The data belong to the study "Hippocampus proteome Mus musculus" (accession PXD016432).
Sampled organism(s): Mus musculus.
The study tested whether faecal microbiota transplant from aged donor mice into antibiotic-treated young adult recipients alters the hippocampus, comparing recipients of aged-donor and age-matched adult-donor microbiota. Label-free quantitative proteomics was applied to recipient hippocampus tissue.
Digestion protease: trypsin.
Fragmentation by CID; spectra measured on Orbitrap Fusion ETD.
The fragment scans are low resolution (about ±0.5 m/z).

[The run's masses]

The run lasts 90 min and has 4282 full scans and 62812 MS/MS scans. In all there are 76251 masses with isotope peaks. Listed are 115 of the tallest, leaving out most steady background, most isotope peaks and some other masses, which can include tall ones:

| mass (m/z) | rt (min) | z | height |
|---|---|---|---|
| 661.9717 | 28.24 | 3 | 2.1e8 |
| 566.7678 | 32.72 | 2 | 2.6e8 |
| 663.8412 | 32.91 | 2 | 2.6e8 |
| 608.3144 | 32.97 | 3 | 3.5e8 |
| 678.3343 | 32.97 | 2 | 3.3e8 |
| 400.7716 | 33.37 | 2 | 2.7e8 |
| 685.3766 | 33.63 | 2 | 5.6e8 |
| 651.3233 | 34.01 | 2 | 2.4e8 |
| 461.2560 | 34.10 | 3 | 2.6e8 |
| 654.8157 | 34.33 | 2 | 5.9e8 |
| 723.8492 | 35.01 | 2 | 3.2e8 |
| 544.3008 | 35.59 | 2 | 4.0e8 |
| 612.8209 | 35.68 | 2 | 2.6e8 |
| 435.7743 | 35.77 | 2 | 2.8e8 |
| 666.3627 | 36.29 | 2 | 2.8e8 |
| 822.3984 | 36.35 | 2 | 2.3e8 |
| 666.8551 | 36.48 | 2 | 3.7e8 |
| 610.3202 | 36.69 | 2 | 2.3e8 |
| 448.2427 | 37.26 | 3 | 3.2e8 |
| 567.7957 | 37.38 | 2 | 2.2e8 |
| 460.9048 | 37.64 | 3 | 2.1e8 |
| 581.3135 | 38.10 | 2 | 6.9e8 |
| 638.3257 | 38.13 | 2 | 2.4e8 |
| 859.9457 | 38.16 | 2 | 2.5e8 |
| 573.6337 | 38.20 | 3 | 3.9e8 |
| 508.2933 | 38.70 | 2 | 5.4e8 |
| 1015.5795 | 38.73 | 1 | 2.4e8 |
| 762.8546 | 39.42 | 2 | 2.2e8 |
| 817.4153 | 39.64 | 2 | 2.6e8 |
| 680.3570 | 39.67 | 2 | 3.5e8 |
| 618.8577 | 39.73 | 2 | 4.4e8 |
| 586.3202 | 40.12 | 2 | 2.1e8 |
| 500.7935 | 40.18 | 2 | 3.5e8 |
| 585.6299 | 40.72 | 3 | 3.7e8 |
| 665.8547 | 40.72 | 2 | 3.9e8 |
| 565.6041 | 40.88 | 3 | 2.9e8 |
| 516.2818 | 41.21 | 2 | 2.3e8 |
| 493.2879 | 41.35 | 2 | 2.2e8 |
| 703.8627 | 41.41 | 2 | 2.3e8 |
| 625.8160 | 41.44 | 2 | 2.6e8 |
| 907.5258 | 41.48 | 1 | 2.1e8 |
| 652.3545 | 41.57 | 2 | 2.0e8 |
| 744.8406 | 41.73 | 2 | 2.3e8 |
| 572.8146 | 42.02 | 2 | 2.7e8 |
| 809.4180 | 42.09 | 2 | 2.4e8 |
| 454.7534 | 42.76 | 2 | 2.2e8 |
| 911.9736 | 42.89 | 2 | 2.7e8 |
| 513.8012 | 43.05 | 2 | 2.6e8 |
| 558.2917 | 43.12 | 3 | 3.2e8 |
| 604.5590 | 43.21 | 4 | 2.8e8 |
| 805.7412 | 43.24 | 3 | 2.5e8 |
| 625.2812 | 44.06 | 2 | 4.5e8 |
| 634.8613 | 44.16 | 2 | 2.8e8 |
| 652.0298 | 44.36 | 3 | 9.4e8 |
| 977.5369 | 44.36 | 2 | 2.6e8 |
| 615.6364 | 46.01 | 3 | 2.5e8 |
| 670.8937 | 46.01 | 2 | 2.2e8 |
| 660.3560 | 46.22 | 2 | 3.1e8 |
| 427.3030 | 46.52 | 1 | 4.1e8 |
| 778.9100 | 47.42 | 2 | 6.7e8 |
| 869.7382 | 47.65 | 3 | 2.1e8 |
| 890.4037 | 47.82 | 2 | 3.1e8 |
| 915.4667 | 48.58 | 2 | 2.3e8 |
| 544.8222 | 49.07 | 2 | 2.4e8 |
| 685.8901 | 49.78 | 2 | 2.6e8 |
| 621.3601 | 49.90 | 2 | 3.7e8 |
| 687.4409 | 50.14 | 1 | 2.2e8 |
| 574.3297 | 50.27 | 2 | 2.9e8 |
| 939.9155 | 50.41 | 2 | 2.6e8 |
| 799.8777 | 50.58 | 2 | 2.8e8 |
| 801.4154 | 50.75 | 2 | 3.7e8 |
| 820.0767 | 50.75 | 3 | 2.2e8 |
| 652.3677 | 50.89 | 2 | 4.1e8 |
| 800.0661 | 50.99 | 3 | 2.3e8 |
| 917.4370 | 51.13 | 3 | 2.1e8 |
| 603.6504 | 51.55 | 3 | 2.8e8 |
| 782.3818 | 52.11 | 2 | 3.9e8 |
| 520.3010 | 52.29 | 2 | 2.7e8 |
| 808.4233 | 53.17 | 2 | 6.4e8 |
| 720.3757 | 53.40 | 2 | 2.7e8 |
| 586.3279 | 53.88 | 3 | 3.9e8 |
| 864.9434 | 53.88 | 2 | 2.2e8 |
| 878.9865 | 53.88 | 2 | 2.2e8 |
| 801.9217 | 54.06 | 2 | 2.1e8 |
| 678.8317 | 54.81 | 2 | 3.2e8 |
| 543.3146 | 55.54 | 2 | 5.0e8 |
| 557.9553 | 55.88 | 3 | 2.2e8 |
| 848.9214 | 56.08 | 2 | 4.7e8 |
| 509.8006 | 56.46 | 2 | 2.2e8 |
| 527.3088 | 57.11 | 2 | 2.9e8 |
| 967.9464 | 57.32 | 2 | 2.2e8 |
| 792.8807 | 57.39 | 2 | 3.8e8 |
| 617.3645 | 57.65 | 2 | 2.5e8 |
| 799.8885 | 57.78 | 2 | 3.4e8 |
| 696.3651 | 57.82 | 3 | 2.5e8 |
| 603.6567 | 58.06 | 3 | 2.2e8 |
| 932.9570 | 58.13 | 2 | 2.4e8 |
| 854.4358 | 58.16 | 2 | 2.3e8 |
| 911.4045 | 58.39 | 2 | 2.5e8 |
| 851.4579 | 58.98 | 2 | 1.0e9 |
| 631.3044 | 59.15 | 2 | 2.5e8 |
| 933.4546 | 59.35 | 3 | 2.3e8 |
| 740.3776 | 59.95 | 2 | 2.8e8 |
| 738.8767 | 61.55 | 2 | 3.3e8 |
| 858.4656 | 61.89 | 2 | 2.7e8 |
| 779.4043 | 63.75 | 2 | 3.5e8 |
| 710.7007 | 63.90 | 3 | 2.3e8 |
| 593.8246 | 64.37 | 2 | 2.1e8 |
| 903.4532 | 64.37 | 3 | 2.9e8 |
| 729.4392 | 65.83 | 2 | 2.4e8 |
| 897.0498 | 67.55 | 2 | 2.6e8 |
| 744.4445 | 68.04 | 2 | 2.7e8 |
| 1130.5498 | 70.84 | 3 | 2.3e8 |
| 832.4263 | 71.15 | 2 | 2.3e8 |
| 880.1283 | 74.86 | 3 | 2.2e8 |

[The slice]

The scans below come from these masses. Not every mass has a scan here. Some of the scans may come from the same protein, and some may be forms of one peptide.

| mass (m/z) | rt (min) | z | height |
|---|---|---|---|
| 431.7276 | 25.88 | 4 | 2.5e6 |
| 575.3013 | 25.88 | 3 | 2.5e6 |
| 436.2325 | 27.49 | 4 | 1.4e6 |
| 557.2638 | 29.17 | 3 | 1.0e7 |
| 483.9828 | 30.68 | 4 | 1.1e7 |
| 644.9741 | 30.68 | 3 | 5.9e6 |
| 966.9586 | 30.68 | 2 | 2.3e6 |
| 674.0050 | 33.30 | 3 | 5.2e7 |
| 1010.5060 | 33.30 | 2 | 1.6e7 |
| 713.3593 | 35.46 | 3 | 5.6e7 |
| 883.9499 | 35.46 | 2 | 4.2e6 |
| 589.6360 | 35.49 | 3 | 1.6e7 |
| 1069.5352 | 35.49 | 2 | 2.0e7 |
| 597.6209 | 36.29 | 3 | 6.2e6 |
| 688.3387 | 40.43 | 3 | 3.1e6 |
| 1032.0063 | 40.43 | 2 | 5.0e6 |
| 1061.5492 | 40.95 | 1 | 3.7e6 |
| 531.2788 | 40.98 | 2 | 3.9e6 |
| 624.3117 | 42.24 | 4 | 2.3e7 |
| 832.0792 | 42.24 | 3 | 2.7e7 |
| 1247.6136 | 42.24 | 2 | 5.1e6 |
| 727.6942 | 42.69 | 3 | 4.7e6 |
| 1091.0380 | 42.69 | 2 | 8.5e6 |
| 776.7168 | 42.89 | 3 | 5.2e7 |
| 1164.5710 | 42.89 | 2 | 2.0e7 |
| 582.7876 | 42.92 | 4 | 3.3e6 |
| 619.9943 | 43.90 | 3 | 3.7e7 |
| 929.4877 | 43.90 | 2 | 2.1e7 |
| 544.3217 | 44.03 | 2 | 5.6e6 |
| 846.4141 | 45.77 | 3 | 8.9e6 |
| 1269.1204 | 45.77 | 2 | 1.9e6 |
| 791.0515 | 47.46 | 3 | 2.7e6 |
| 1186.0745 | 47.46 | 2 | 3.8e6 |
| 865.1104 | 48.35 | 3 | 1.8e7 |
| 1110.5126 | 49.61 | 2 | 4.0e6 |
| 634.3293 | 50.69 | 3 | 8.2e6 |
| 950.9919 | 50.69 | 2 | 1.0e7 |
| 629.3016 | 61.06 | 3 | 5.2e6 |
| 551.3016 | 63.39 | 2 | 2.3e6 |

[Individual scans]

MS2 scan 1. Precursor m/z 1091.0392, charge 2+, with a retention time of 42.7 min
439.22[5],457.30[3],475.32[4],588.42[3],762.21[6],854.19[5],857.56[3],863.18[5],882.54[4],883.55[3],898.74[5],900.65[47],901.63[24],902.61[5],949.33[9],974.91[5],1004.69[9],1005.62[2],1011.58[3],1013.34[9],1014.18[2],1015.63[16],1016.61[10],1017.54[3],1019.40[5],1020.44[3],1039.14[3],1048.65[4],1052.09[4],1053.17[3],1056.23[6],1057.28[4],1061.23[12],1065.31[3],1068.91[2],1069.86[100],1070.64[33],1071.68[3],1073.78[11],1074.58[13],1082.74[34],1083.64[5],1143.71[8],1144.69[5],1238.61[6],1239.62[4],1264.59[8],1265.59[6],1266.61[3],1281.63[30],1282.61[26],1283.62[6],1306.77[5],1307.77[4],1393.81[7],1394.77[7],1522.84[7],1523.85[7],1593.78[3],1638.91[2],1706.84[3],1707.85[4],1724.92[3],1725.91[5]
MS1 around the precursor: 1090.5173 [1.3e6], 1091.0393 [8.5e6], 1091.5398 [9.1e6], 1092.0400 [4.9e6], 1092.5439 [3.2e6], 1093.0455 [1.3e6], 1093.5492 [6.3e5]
Matched peaks:
900.65,y8
1281.63,b11
1282.61,b11 isotope
901.63,y8 isotope
1015.63,y9
1016.61,y9 isotope
1013.34,y18²⁺
949.33,y17²⁺
1264.59,b11-NH3
1143.71,y10
1393.81,y12
1394.77,y12 isotope
1522.84,y13
1523.85,y13 isotope
1265.59,b11-NH3 isotope
1144.69,y10 isotope
439.22,b4-H2O
863.18,y15²⁺
1306.77,y11
1707.85,y15-NH3
1307.77,y11 isotope
475.32,y4
882.54,y8-H2O
1724.92,y15
857.56,b8-H2O
1593.78,b14
1706.84,b15
588.42,y5
ID: [+43.0058]-LQTASDESYKDPTNIQLSK - 85%

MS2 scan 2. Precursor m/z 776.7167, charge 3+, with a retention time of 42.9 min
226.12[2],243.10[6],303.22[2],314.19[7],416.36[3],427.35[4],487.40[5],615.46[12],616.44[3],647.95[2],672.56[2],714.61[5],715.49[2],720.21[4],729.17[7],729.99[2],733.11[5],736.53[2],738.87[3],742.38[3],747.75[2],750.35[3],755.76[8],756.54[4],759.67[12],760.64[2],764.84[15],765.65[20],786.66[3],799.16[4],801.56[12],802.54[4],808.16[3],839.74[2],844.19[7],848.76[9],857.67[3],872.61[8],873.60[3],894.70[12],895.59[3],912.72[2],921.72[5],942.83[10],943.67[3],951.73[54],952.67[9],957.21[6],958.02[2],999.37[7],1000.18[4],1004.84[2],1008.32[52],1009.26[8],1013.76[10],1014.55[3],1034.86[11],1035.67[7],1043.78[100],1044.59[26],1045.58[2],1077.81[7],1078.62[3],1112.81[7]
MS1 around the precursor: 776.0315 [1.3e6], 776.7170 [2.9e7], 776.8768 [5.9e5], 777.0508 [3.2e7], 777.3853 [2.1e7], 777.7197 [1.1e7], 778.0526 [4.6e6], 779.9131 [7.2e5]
Matched peaks:
1043.78,y19²⁺
951.73,y17²⁺
1008.32,y18²⁺
764.84,b14²⁺
615.46,y5
894.70,y16²⁺
801.56,y7
1034.86,y19-H2O²⁺
1013.76,b19²⁺
942.83,y17-H2O²⁺
848.76,b16-H2O²⁺
872.61,y8
314.19,b3
844.19,y15²⁺
957.21,b18²⁺
243.10,b2
487.40,y4
714.61,y6
802.54,y7 isotope
427.35,b4
857.67,b16²⁺
416.36,y3
616.44,y5 isotope
873.60,y8 isotope
786.66,y14²⁺
715.49,y6 isotope
303.22,y2
ID: NQALNTDNYGHDLASVQALQR - 99%

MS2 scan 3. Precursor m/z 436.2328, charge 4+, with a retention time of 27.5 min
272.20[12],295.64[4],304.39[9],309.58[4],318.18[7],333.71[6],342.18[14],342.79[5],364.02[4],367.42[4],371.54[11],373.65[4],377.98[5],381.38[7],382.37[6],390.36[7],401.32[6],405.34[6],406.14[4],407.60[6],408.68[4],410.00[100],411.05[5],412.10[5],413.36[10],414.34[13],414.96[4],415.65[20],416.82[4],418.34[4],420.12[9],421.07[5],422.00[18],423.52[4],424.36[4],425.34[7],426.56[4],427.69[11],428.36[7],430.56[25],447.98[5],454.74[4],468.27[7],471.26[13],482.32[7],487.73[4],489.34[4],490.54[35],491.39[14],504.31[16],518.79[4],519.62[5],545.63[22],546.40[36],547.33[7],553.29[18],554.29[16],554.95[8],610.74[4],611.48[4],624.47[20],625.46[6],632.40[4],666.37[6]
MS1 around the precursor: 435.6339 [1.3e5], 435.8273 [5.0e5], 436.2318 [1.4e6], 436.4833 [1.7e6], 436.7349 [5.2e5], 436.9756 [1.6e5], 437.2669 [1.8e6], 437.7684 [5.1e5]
Matched peaks:
490.54,y9²⁺
504.31,b4-H2O
272.20,y2
666.37,y6
ID: KH[+57.0215]QALQAEIAGHEPR - 55%; else [+57.0215]-KHQALQAEIAGHEPR - 20%; else K[+57.0215]HQALQAEIAGHEPR - 5%

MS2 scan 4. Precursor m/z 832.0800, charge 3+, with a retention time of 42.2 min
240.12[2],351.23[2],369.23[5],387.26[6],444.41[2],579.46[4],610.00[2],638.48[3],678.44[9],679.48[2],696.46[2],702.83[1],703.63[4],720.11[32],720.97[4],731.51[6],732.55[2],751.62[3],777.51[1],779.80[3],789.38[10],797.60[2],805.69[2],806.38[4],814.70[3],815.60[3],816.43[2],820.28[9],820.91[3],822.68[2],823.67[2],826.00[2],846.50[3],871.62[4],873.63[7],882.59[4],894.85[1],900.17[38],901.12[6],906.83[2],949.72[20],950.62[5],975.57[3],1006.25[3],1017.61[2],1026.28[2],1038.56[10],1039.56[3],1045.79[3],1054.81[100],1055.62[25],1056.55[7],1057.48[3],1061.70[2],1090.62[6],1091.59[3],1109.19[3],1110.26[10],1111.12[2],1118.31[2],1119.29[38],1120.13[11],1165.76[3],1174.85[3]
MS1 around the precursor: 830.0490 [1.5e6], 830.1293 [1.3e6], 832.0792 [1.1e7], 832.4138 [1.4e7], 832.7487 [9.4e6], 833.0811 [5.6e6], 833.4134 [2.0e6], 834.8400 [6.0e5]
Matched peaks:
1054.81,y20²⁺
1119.29,y21²⁺
900.17,y17²⁺
720.11,y13²⁺
949.72,y18²⁺
789.38,y22³⁺
1038.56,b10-H2O
1110.26,y21-H2O²⁺
678.44,b6-H2O
731.51,y7
1090.62,y10
387.26,b3
369.23,b3-H2O
871.62,y16²⁺
579.46,b5-H2O
882.59,b16²⁺
1006.25,y19²⁺
975.57,y9
1091.59,y10 isotope
846.50,y8
638.48,y12²⁺
696.46,b6
444.41,y4
732.55,y7 isotope
ID: EKEPIVGSTDYGKDEDSAEALLK - 99%

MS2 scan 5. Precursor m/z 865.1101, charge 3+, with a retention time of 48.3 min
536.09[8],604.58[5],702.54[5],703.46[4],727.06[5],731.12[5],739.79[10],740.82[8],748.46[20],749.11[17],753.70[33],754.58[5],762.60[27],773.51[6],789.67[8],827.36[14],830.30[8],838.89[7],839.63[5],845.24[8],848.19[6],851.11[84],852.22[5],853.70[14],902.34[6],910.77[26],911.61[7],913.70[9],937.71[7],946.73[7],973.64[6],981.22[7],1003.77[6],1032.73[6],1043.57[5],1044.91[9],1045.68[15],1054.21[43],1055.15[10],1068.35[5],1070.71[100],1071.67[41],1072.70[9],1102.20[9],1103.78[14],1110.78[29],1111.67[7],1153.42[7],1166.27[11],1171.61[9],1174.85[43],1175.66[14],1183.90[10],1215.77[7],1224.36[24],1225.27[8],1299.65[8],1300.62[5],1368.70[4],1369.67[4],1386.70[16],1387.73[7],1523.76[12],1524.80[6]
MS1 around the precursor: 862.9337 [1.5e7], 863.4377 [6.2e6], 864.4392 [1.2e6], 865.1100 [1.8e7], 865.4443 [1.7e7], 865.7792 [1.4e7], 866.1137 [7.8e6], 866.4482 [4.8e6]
Matched peaks:
1070.71,y10
1054.21,b19²⁺
1174.85,b21²⁺
1071.67,y10 isotope
753.70,b13-H2O²⁺
1110.78,b20²⁺
762.60,b13²⁺
910.77,y16²⁺
1224.36,b22²⁺
1386.70,b12
827.36,y22³⁺
1103.78,y20²⁺
1523.76,b13
1183.90,y21²⁺
1171.61,b10
536.09,y10²⁺
1299.65,b11
1387.73,b12 isotope
946.73,b17²⁺
1003.77,y18²⁺
773.51,y7
1524.80,b13 isotope
973.64,y9
1043.57,b9
1068.35,y19²⁺
702.54,y6
1300.62,b11 isotope
604.58,y11²⁺
1369.67,b12-NH3
1368.70,b12-H2O
ID: [+43.0058]-ALC[+57.0215]AEADRLQQSHPLSASQIQVK - 80%

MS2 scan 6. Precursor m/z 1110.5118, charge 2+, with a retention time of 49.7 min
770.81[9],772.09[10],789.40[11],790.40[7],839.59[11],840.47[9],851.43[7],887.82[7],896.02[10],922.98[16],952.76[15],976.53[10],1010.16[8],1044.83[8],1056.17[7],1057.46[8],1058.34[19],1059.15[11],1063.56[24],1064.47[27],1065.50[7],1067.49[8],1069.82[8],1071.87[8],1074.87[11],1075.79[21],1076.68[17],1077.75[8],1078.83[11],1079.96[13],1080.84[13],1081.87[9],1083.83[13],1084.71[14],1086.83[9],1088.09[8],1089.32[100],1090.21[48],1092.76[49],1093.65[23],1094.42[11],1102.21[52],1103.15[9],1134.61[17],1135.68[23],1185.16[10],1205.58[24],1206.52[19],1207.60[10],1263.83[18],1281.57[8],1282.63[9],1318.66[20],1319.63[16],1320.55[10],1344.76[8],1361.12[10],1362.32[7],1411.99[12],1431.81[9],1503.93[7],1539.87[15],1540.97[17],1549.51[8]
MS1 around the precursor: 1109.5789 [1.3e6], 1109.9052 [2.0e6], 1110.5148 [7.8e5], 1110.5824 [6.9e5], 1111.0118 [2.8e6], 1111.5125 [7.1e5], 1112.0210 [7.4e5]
Matched peaks:
1205.58,y11
1063.56,y9
1318.66,y12
1206.52,y11 isotope
1134.61,y10
1319.63,y12 isotope
952.76,y18²⁺
789.40,b8
839.59,y7
976.53,y8
1431.81,y13
1010.16,y19²⁺
790.40,b8 isotope
ID: [+43.0058]-SADESGQALLAASHYASDEVR - 80%

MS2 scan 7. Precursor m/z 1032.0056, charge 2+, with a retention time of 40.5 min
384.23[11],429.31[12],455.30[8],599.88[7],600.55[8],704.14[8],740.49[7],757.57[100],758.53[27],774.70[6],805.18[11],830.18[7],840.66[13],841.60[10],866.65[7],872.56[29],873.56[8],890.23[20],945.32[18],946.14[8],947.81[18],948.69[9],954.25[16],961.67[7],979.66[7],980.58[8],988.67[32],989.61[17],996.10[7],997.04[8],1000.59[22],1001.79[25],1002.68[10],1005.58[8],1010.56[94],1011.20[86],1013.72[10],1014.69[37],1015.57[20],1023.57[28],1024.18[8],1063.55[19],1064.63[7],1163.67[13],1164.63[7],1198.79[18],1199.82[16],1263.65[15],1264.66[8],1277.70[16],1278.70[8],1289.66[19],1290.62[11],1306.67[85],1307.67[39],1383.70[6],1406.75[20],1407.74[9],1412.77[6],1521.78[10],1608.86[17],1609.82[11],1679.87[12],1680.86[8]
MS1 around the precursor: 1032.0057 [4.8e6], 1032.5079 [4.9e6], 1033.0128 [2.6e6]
Matched peaks:
757.57,y7
1306.67,b11
1307.67,b11 isotope
872.56,y8
758.53,y7 isotope
1000.59,y9
1406.75,y12
890.23,y16²⁺
1289.66,b11-NH3
1063.55,b9
1608.86,y14
954.25,y17²⁺
1277.70,y11
840.66,y15²⁺
1163.67,y10
1679.87,y15
1290.62,b11-NH3 isotope
384.23,b3
1609.82,y14 isotope
805.18,y14²⁺
1521.78,y13
1407.74,y12 isotope
873.56,y8 isotope
704.14,y12²⁺
1680.86,y15 isotope
455.30,b4
1064.63,b9 isotope
866.65,b15²⁺
1164.63,y10 isotope
740.49,y7-NH3
ID: [+43.0058]-LQVASDENYKDPTNLQGK - 85%

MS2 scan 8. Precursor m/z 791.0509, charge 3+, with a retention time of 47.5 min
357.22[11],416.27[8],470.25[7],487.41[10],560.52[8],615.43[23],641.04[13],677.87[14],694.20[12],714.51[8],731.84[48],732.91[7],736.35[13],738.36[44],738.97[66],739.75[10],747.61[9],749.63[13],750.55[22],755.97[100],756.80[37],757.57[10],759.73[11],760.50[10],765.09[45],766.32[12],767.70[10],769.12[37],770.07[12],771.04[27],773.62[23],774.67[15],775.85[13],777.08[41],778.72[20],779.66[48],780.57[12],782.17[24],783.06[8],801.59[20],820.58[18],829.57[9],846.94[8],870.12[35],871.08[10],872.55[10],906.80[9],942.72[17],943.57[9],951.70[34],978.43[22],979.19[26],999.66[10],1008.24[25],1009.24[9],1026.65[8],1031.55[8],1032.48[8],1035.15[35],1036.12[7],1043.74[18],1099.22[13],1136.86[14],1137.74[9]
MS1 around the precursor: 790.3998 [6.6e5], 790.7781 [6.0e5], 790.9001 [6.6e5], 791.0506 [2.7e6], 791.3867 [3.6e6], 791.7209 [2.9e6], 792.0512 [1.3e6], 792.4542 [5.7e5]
Relative to scan 2, this peptide measures about 43.00 Da heavier. Recurring here: scan 2's y4, y5, y6, y7, y8, y17²⁺, y18²⁺ and y19²⁺. Shifted by that mass, divided by the ion's charge: scan 2's b3 to 357.22, b4 to 470.25, b18²⁺ to 978.43, b19²⁺ to 1035.15.
Matched peaks:
738.97,y20³⁺
777.08,b14-H2O²⁺
1035.15,b19²⁺
870.12,b16-H2O²⁺
951.70,y17²⁺
1008.24,y18²⁺
615.43,y5
750.55,b13²⁺
978.43,b18²⁺
801.59,y7
1043.74,y19²⁺
820.58,b15-H2O²⁺
357.22,b3
872.55,y8
487.41,y4
829.57,b15²⁺
416.27,y3
714.51,y6
470.25,b4
ID: [+43.0058]-NQALNTDNYGHDLASVQALQR - 85%

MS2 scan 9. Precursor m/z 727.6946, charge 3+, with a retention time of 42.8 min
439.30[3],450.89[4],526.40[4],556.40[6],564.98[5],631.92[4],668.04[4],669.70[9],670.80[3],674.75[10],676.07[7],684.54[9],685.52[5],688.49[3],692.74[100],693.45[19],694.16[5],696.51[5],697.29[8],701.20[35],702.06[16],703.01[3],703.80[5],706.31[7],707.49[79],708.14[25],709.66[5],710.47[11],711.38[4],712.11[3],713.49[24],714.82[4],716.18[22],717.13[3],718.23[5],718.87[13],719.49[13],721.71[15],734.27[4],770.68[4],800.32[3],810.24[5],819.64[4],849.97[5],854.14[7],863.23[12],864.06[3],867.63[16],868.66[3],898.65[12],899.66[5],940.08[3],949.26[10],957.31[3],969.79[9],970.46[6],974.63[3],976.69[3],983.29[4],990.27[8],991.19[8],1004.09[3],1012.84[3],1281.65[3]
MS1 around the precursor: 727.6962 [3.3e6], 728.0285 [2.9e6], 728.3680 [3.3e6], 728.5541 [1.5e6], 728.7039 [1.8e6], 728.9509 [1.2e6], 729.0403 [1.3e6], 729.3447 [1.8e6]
The same neutral mass as scan 1, in a different charge state and at about the same time. Recurring here: that scan's b11, y15²⁺ and y17²⁺.
Matched peaks:
721.71,prec-H2O³⁺
898.65,y16²⁺
863.23,y15²⁺
949.26,y17²⁺
684.54,y6-H2O
697.29,y12²⁺
685.52,y6-H2O isotope
819.64,y14²⁺
974.63,b17²⁺
1281.65,b11
439.30,b4-H2O
ID: [+43.0058]-LQTASDESYKDPTNIQLSK - 85%

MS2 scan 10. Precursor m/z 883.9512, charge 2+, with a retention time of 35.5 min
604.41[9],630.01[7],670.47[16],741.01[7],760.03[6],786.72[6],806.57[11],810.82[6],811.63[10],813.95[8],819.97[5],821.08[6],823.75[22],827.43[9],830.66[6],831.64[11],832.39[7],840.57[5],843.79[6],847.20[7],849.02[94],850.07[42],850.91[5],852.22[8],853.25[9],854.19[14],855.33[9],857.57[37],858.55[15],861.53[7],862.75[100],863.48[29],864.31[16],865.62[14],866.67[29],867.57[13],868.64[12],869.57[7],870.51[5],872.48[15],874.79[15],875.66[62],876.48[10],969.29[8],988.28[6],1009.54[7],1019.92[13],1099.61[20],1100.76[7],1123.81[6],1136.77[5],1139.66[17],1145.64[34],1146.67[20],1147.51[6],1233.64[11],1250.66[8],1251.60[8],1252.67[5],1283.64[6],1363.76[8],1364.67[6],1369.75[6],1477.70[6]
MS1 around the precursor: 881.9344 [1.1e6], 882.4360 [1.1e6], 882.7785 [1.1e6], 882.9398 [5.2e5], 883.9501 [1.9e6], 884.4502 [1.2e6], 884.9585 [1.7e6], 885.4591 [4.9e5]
Matched peaks: nothing assigned
ID: no reliable match

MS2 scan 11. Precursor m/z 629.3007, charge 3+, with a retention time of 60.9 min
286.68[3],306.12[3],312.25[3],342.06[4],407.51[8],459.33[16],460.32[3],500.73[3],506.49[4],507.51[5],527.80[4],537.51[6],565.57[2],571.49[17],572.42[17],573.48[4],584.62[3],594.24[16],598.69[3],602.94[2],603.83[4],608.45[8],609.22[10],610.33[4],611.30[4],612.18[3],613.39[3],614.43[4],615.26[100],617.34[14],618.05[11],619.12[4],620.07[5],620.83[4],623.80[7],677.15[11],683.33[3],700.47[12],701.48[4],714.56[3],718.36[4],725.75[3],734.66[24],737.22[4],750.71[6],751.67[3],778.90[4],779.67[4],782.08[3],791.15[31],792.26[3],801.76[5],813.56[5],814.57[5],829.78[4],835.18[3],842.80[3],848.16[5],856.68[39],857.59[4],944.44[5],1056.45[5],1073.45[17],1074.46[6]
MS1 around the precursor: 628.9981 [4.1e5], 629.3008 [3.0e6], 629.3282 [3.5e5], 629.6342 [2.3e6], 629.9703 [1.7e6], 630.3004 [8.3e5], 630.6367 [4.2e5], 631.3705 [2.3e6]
Matched peaks:
856.68,y13²⁺ or b13²⁺
791.15,y12²⁺
734.66,y11²⁺
1073.45,b8
571.49,y13³⁺ or b13³⁺
572.42,y4
459.33,y3
594.24,b9²⁺
700.47,y5
677.15,y10²⁺
608.45,y9²⁺
1074.46,b8 isotope
813.56,y6
944.44,b7
573.48,y4 isotope
701.48,y5 isotope
306.12,b2
460.32,y3 isotope
312.25,y2
ID: [+43.0058]-MMLDHC[+57.0215]LELQLFHR - 90%

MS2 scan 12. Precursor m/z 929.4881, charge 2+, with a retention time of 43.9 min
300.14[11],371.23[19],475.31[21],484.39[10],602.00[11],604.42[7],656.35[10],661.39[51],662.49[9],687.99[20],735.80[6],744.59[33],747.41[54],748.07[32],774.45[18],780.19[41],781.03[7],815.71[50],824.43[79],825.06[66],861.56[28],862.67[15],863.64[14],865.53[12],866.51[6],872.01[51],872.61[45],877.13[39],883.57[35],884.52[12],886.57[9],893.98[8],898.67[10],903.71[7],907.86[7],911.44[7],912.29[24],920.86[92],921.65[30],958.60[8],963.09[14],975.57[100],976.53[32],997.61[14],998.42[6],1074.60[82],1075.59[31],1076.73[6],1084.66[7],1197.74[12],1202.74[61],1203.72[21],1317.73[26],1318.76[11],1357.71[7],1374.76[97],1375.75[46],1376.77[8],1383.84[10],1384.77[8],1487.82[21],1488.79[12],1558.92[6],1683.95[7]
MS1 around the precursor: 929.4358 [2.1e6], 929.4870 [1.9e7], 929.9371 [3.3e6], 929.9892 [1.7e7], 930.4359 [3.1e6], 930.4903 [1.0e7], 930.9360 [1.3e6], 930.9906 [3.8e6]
Matched peaks:
975.57,y9
1374.76,y13
920.86,prec-H2O²⁺
1074.60,y10
1202.74,y11
661.39,y6
872.01,y17²⁺
815.71,y16²⁺
1375.75,y13 isotope
780.19,y15²⁺
883.57,b9
744.59,y14²⁺
976.53,y9 isotope
1075.59,y10 isotope
861.56,y8
1317.73,y12
1487.82,y14
1203.72,y11 isotope
475.31,y4
687.99,y13²⁺
371.23,b4
774.45,y7
862.67,y8 isotope
997.61,b10
865.53,b9-H2O
884.52,b9 isotope
1197.74,b12
1488.79,y14 isotope
300.14,b3
1318.76,y12 isotope
602.00,y11²⁺
484.39,b5
656.35,b7
1383.84,b14
662.49,y6 isotope
958.60,y9-NH3
1384.77,b14 isotope
604.42,y5
1084.66,b11
1357.71,y13-NH3
1683.95,b17
1558.92,y15
998.42,b10 isotope
ID: DLAALGDKVNSLGETAQR - 99%

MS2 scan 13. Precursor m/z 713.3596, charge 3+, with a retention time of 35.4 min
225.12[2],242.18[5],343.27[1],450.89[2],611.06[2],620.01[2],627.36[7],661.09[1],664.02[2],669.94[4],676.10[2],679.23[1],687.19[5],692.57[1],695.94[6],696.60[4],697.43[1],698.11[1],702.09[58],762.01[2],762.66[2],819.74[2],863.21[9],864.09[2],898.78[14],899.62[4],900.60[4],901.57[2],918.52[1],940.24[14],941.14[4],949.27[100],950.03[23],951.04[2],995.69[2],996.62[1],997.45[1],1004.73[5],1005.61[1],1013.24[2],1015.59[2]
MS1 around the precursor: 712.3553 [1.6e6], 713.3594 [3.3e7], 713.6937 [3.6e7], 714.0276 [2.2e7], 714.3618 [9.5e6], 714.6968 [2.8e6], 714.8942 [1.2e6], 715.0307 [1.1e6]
Compared with scan 9, the neutral mass is about 43.01 Da lighter. The peaks in common include scan 9's y15²⁺, y16²⁺ and y17²⁺.
Matched peaks:
949.27,y17²⁺
702.09,y6
898.78,y16²⁺
940.24,y17-H2O²⁺
863.21,y15²⁺
242.18,b2
762.01,y13²⁺
1015.59,y9
ID: LQTASDESYKDPTNIQLSK - 99%

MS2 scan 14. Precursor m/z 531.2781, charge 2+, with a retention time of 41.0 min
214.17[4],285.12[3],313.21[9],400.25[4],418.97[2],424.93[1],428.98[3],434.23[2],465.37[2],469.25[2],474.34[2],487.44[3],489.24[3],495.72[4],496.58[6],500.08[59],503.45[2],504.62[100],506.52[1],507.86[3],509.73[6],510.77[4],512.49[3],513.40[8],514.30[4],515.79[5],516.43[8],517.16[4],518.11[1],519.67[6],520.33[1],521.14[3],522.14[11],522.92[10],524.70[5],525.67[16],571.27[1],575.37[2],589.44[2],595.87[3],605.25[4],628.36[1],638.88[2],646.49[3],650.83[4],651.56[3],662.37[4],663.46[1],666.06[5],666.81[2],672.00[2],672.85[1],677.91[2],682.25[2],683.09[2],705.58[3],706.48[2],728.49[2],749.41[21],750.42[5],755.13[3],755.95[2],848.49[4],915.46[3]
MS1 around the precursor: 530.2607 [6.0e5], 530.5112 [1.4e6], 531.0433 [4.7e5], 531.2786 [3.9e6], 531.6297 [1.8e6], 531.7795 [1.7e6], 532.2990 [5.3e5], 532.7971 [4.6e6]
Matched peaks:
749.41,y7
522.14,prec-H2O²⁺
313.21,b3
750.42,y7 isotope
662.37,y6
848.49,y8
214.17,b2
400.25,b4
915.46,b9
663.46,y6 isotope
ID: [+43.0058]-GLVSSDELAK - 85%

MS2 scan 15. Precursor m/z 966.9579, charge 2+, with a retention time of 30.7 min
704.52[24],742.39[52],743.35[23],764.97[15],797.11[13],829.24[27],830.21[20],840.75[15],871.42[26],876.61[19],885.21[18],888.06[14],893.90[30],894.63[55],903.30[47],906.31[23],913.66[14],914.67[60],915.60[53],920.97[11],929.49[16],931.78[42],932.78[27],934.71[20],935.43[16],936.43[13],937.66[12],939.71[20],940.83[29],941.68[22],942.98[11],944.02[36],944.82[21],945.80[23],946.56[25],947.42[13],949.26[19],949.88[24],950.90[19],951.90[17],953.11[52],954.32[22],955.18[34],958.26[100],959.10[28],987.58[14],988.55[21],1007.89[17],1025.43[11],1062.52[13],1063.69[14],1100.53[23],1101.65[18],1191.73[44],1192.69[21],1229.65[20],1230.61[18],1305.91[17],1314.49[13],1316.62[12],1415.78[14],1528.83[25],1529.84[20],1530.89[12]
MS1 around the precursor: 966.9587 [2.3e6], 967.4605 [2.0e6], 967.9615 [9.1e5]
Matched peaks:
958.26,prec-H2O²⁺
742.39,b6
1191.73,y9
893.90,y14²⁺ or b14²⁺
871.42,b7
1528.83,b12
704.52,y5
1100.53,b9
743.35,b6 isotope
1192.69,y9 isotope
1529.84,b12 isotope
1229.65,b10
1101.65,b9 isotope
1230.61,b10 isotope
1415.78,b11
1062.52,y8
ID: FHRDADETKEWIEEK - 99%

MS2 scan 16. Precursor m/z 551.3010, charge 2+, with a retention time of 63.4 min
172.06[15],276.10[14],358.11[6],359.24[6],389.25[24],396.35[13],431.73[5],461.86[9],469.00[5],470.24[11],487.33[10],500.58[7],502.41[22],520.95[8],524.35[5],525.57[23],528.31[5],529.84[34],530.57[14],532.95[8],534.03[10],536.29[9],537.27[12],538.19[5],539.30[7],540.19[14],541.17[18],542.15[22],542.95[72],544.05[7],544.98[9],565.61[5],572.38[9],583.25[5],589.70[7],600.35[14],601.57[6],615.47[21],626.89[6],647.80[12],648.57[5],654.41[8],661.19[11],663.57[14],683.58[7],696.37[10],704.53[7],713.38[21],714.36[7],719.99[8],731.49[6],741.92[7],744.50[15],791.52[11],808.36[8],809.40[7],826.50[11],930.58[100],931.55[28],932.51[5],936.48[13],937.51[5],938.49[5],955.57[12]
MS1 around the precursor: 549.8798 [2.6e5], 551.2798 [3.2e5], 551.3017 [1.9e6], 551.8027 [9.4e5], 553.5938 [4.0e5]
Matched peaks:
930.58,y7
931.55,y7 isotope
389.25,y3
502.41,y4
713.38,b5
615.47,y5
744.50,y6
172.06,b1
600.35,b4
276.10,y2
955.57,b7
826.50,b6
470.24,b3-NH3
487.33,b3
696.37,b5-NH3
572.38,a4
714.36,b5 isotope
358.11,b2
938.49,b7-NH3
583.25,b4-NH3
ID: [+43.0058]-QWELLLEK - 85%

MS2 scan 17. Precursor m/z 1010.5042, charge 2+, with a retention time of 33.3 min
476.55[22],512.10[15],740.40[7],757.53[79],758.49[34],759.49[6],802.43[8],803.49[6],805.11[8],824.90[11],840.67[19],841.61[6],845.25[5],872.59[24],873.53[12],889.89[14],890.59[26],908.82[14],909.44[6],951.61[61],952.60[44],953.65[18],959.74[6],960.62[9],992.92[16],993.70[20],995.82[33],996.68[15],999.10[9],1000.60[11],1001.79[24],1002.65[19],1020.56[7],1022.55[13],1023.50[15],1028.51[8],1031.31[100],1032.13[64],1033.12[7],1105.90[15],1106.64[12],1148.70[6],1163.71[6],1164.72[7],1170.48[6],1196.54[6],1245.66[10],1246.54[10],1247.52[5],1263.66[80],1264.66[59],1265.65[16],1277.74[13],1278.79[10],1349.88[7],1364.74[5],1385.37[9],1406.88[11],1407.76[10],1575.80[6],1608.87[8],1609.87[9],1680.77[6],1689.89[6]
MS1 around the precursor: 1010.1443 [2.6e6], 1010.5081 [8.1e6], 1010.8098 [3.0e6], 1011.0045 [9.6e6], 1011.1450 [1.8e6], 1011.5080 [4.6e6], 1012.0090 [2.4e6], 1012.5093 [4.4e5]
Against scan 7, this peptide measures about 43.00 Da lighter. The peaks in common include scan 7's y8, y9, y10, y11, y12, y14, y14²⁺ and y16²⁺. Shifted by that mass: that scan's b9 to 1020.56, b11 to 1263.66.
Matched peaks:
1263.66,b11
757.53,y7
1264.66,b11 isotope
758.49,y7 isotope
1001.79,prec-H2O²⁺
872.59,y8
840.67,y15²⁺ or b8-NH3
889.89,y16²⁺
1277.74,y11
873.53,y8 isotope
1000.60,y9
1406.88,y12
1245.66,b11-H2O
1278.79,y11 isotope
1407.76,y12 isotope
1246.54,b11-H2O isotope
1609.87,y14 isotope
805.11,y14²⁺
1608.87,y14
740.40,y7-NH3
1020.56,b9
1163.71,y10
1148.70,b10
1575.80,b14
ID: LQVASDENYKDPTNLQGK - 99%

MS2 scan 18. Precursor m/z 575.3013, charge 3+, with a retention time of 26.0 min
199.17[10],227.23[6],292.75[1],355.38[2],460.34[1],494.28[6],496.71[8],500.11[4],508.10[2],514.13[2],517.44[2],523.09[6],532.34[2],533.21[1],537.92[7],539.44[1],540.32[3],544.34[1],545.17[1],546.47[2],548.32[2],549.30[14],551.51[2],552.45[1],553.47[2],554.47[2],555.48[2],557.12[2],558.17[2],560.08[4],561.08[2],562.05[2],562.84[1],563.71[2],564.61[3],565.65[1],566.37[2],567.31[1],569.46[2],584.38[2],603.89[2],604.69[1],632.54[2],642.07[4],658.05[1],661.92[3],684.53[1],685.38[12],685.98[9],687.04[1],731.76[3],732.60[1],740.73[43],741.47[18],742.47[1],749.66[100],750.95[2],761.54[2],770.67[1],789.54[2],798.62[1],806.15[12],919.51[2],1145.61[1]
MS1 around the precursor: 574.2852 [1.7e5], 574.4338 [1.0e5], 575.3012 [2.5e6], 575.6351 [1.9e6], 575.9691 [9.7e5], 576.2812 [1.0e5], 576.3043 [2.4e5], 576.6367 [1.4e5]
Matched peaks:
749.66,y13²⁺
740.73,y13-H2O²⁺ or y13-NH3²⁺
685.38,y12²⁺
806.15,y14²⁺
199.17,a2
227.23,b2
642.07,y11²⁺
569.46,prec-H2O³⁺
517.44,y4
ID: LIQSHPESAEDLKEK - 99%

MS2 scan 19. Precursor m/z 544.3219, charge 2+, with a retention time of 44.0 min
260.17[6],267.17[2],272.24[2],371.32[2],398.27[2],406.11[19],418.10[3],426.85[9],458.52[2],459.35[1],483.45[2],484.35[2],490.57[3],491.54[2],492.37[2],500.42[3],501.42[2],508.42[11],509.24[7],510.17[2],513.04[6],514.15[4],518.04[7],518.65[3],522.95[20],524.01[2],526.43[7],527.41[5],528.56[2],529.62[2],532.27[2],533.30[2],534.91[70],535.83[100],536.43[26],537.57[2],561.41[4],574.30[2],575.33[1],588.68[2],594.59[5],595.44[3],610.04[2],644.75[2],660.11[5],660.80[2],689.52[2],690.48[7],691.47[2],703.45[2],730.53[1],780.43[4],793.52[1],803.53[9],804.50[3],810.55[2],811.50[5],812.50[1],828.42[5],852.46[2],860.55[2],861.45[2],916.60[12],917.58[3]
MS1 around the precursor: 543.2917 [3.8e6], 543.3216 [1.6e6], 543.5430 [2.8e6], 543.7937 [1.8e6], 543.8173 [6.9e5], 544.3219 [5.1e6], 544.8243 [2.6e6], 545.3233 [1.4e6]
Matched peaks:
534.91,prec-H2O²⁺
916.60,y8
803.53,y7
690.48,y6
260.17,y2
811.50,b7-NH3
527.41,b4
828.42,b7
561.41,y5
804.50,y7 isotope
917.58,y8 isotope
810.55,b7-H2O
528.56,b4 isotope
691.47,y6 isotope
812.50,b7-NH3 isotope
ID: [+43.0058]-KLLEATELK - 85%

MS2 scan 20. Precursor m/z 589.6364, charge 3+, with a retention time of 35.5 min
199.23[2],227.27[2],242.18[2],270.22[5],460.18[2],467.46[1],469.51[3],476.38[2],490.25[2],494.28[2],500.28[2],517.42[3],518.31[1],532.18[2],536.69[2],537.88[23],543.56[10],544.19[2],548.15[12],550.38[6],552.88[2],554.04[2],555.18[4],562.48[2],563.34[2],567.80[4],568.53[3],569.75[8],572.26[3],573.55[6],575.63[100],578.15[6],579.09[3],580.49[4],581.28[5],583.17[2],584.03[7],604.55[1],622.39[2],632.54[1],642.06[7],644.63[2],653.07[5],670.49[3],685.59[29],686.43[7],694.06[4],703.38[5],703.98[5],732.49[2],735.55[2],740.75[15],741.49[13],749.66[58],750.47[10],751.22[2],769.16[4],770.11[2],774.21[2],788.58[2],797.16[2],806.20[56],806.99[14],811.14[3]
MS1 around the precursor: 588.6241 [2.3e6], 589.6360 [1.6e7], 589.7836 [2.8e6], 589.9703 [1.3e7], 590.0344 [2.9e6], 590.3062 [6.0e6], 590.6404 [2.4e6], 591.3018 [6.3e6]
Compared with scan 18, the neutral mass is about 43.01 Da heavier. Recurring here: scan 18's y4, y11²⁺, y12²⁺, y13²⁺ and y14²⁺. Shifted by that mass: that scan's b2 to 270.22.
Matched peaks:
749.66,y13²⁺
806.20,y14²⁺
685.59,y12²⁺
537.88,y14³⁺
740.75,y13-H2O²⁺ or y13-NH3²⁺
642.06,y11²⁺
573.55,y10²⁺
270.22,b2
517.42,y4
811.14,b14²⁺
622.39,b5
ID: [+43.0058]-LIQSHPESAEDLKEK - 80%

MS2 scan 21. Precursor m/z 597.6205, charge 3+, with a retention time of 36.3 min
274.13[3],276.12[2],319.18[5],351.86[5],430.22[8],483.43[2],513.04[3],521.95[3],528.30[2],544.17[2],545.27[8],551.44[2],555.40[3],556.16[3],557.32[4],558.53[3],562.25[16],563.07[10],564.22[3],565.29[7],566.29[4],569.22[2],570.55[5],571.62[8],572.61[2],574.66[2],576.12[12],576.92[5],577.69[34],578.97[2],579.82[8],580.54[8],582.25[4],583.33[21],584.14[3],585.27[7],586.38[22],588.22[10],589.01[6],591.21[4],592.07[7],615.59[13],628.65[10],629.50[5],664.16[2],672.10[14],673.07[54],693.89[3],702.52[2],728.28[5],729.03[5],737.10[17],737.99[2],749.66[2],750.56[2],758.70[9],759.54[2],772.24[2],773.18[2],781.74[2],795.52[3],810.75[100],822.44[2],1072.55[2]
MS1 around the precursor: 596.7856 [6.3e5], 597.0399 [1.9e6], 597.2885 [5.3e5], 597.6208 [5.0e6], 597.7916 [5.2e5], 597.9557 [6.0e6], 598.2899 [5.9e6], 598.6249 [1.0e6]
Matched peaks:
810.75,y14²⁺
673.07,y12²⁺
737.10,y13²⁺
562.25,b4
615.59,y11²⁺
758.70,b13²⁺
579.82,y10²⁺
430.22,b3-NH3
319.18,b2
551.44,y9²⁺
ID: [+43.0058]-QFQDAGHFDAENIKK - 85%

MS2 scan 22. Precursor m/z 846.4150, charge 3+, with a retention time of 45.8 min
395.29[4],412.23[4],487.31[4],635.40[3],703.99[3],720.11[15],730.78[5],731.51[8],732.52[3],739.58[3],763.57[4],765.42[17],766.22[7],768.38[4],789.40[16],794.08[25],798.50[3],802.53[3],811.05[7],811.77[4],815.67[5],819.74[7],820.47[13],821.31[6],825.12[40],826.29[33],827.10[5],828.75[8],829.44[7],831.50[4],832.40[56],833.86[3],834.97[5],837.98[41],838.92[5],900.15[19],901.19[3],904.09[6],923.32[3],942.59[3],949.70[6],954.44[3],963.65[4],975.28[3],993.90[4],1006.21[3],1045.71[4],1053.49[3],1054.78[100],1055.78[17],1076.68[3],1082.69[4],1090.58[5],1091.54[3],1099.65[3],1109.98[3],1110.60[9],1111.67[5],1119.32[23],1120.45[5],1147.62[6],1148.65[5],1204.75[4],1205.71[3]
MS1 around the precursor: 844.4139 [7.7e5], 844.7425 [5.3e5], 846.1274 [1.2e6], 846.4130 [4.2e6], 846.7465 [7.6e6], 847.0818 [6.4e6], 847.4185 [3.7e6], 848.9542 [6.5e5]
Compared with scan 4, the neutral mass is about 43.00 Da heavier. Shared peaks include scan 4's y10, y13²⁺, y17²⁺, y18²⁺, y19²⁺, y20²⁺, y21²⁺ and y22³⁺. Moved by the same mass, divided by the ion's charge: scan 4's b16²⁺ to 904.09.
Matched peaks:
1054.78,y20²⁺
1119.32,y21²⁺
900.15,y17²⁺
789.40,y22³⁺
720.11,y13²⁺
731.51,y7
904.09,b16²⁺
949.70,y18²⁺
1090.58,y10
1091.54,y10 isotope
732.52,y7 isotope
1006.21,y19²⁺
1099.65,b10
ID: [+43.0058]-EKEPIVGSTDYGKDEDSAEALLK - 85%; else EK[+43.0058]EPIVGSTDYGKDEDSAEALLK - 5%

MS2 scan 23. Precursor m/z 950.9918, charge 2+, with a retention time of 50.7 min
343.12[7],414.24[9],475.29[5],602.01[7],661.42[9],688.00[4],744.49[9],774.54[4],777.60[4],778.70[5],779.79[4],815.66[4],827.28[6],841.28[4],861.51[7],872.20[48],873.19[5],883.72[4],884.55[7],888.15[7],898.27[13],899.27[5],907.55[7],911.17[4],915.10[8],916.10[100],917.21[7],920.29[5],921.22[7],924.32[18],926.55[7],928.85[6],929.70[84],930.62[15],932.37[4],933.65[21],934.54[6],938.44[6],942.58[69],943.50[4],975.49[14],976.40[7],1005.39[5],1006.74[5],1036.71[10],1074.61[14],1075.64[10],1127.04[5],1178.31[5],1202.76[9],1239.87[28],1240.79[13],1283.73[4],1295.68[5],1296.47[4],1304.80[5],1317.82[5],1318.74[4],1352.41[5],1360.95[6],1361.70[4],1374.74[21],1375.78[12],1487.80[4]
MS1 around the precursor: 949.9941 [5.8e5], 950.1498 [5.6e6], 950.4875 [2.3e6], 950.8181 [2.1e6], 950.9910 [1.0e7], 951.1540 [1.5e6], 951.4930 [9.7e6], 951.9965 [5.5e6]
Against scan 12, the neutral mass is about 43.01 Da heavier. The peaks in common include that scan's y11²⁺, y12, y13, y13²⁺, y14, y14²⁺, y16²⁺ and y17²⁺. Shifted by that mass: that scan's b3 to 343.12, b4 to 414.24, b9 to 926.55.
Matched peaks:
872.20,y17²⁺
1374.74,y13
975.49,y9
1074.61,y10
1375.78,y13 isotope
1075.64,y10 isotope
1202.76,y11
414.24,b4
744.49,y14²⁺
661.42,y6
861.51,y8
926.55,b9
343.12,b3
976.40,y9 isotope
602.01,y11²⁺
1317.82,y12
475.29,y4
1487.80,y14
815.66,y16²⁺
688.00,y13²⁺
1318.74,y12 isotope
774.54,y7
ID: [+43.0058]-DLAALGDKVNSLGETAQR - 85%

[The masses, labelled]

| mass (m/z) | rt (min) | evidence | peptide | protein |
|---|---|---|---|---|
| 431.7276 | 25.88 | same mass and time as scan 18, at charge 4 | LIQSHPESAEDLKEK | Sptan1 |
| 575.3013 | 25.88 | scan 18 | LIQSHPESAEDLKEK | Sptan1 |
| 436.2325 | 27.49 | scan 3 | KH[+57.0215]QALQAEIAGHEPR (uncertain) | Sptan1, if the peptide is right |
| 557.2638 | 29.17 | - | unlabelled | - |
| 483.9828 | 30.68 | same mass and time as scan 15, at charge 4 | FHRDADETKEWIEEK | Sptan1 |
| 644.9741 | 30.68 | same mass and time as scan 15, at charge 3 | FHRDADETKEWIEEK | Sptan1 |
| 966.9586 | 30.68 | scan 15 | FHRDADETKEWIEEK | Sptan1 |
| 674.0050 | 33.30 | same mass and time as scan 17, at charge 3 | LQVASDENYKDPTNLQGK | Sptan1 |
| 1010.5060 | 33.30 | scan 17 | LQVASDENYKDPTNLQGK | Sptan1 |
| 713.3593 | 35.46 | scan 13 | LQTASDESYKDPTNIQLSK | a variant or close relative of Sptan1 |
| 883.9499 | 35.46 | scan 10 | unlabelled | - |
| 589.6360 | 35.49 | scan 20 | [+43.0058]-LIQSHPESAEDLKEK (uncertain) | Sptan1, if the peptide is right |
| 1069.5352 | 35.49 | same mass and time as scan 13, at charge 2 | LQTASDESYKDPTNIQLSK | a variant or close relative of Sptan1 |
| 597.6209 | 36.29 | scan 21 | [+43.0058]-QFQDAGHFDAENIKK | Sptan1 |
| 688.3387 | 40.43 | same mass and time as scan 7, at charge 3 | [+43.0058]-LQVASDENYKDPTNLQGK | Sptan1 |
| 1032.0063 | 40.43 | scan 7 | [+43.0058]-LQVASDENYKDPTNLQGK | Sptan1 |
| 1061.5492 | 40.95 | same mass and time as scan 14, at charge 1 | [+43.0058]-GLVSSDELAK | Sptan1 |
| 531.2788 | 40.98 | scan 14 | [+43.0058]-GLVSSDELAK | Sptan1 |
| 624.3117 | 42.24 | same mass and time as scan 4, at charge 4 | EKEPIVGSTDYGKDEDSAEALLK | Sptan1 |
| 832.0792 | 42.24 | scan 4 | EKEPIVGSTDYGKDEDSAEALLK | Sptan1 |
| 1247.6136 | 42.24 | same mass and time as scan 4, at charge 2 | EKEPIVGSTDYGKDEDSAEALLK | Sptan1 |
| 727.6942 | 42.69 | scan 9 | [+43.0058]-LQTASDESYKDPTNIQLSK | a variant or close relative of Sptan1 |
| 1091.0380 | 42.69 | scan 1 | [+43.0058]-LQTASDESYKDPTNIQLSK | a variant or close relative of Sptan1 |
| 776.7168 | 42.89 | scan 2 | NQALNTDNYGHDLASVQALQR | Sptan1 |
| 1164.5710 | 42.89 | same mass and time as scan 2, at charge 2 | NQALNTDNYGHDLASVQALQR | Sptan1 |
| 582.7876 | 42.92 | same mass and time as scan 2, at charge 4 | NQALNTDNYGHDLASVQALQR | Sptan1 |
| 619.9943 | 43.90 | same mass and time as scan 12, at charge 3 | DLAALGDKVNSLGETAQR | Sptan1 |
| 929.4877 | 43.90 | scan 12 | DLAALGDKVNSLGETAQR | Sptan1 |
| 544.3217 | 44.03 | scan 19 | [+43.0058]-KLLEATELK | Sptan1 |
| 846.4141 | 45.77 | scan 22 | [+43.0058]-EKEPIVGSTDYGKDEDSAEALLK (site uncertain) | Sptan1 |
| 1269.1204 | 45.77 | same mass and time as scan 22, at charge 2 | [+43.0058]-EKEPIVGSTDYGKDEDSAEALLK (site uncertain) | Sptan1 |
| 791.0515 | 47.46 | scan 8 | [+43.0058]-NQALNTDNYGHDLASVQALQR | Sptan1 |
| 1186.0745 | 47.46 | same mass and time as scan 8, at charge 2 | [+43.0058]-NQALNTDNYGHDLASVQALQR | Sptan1 |
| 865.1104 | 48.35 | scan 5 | [+43.0058]-ALC[+57.0215]AEADRLQQSHPLSASQIQVK (uncertain) | Sptan1, if the peptide is right |
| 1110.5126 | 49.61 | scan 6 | [+43.0058]-SADESGQALLAASHYASDEVR (uncertain) | Sptan1, if the peptide is right |
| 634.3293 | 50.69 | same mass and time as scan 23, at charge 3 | [+43.0058]-DLAALGDKVNSLGETAQR | Sptan1 |
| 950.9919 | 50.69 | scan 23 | [+43.0058]-DLAALGDKVNSLGETAQR | Sptan1 |
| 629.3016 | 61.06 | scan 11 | [+43.0058]-MMLDHC[+57.0215]LELQLFHR | Sptan1 |
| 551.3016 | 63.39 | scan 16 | [+43.0058]-QWELLLEK | Sptan1 |

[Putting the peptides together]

- Scans 1, 2, 4, 7, 8, 9, 11, 12, 13, 14, 15, 16, 17, 18, 19, 21, 22 and 23: 12 peptides of Spectrin alpha chain, non-erythrocytic 1 (Sptan1, P16546) or of its close relatives. Scans 3, 5, 6 and 20 may belong here too.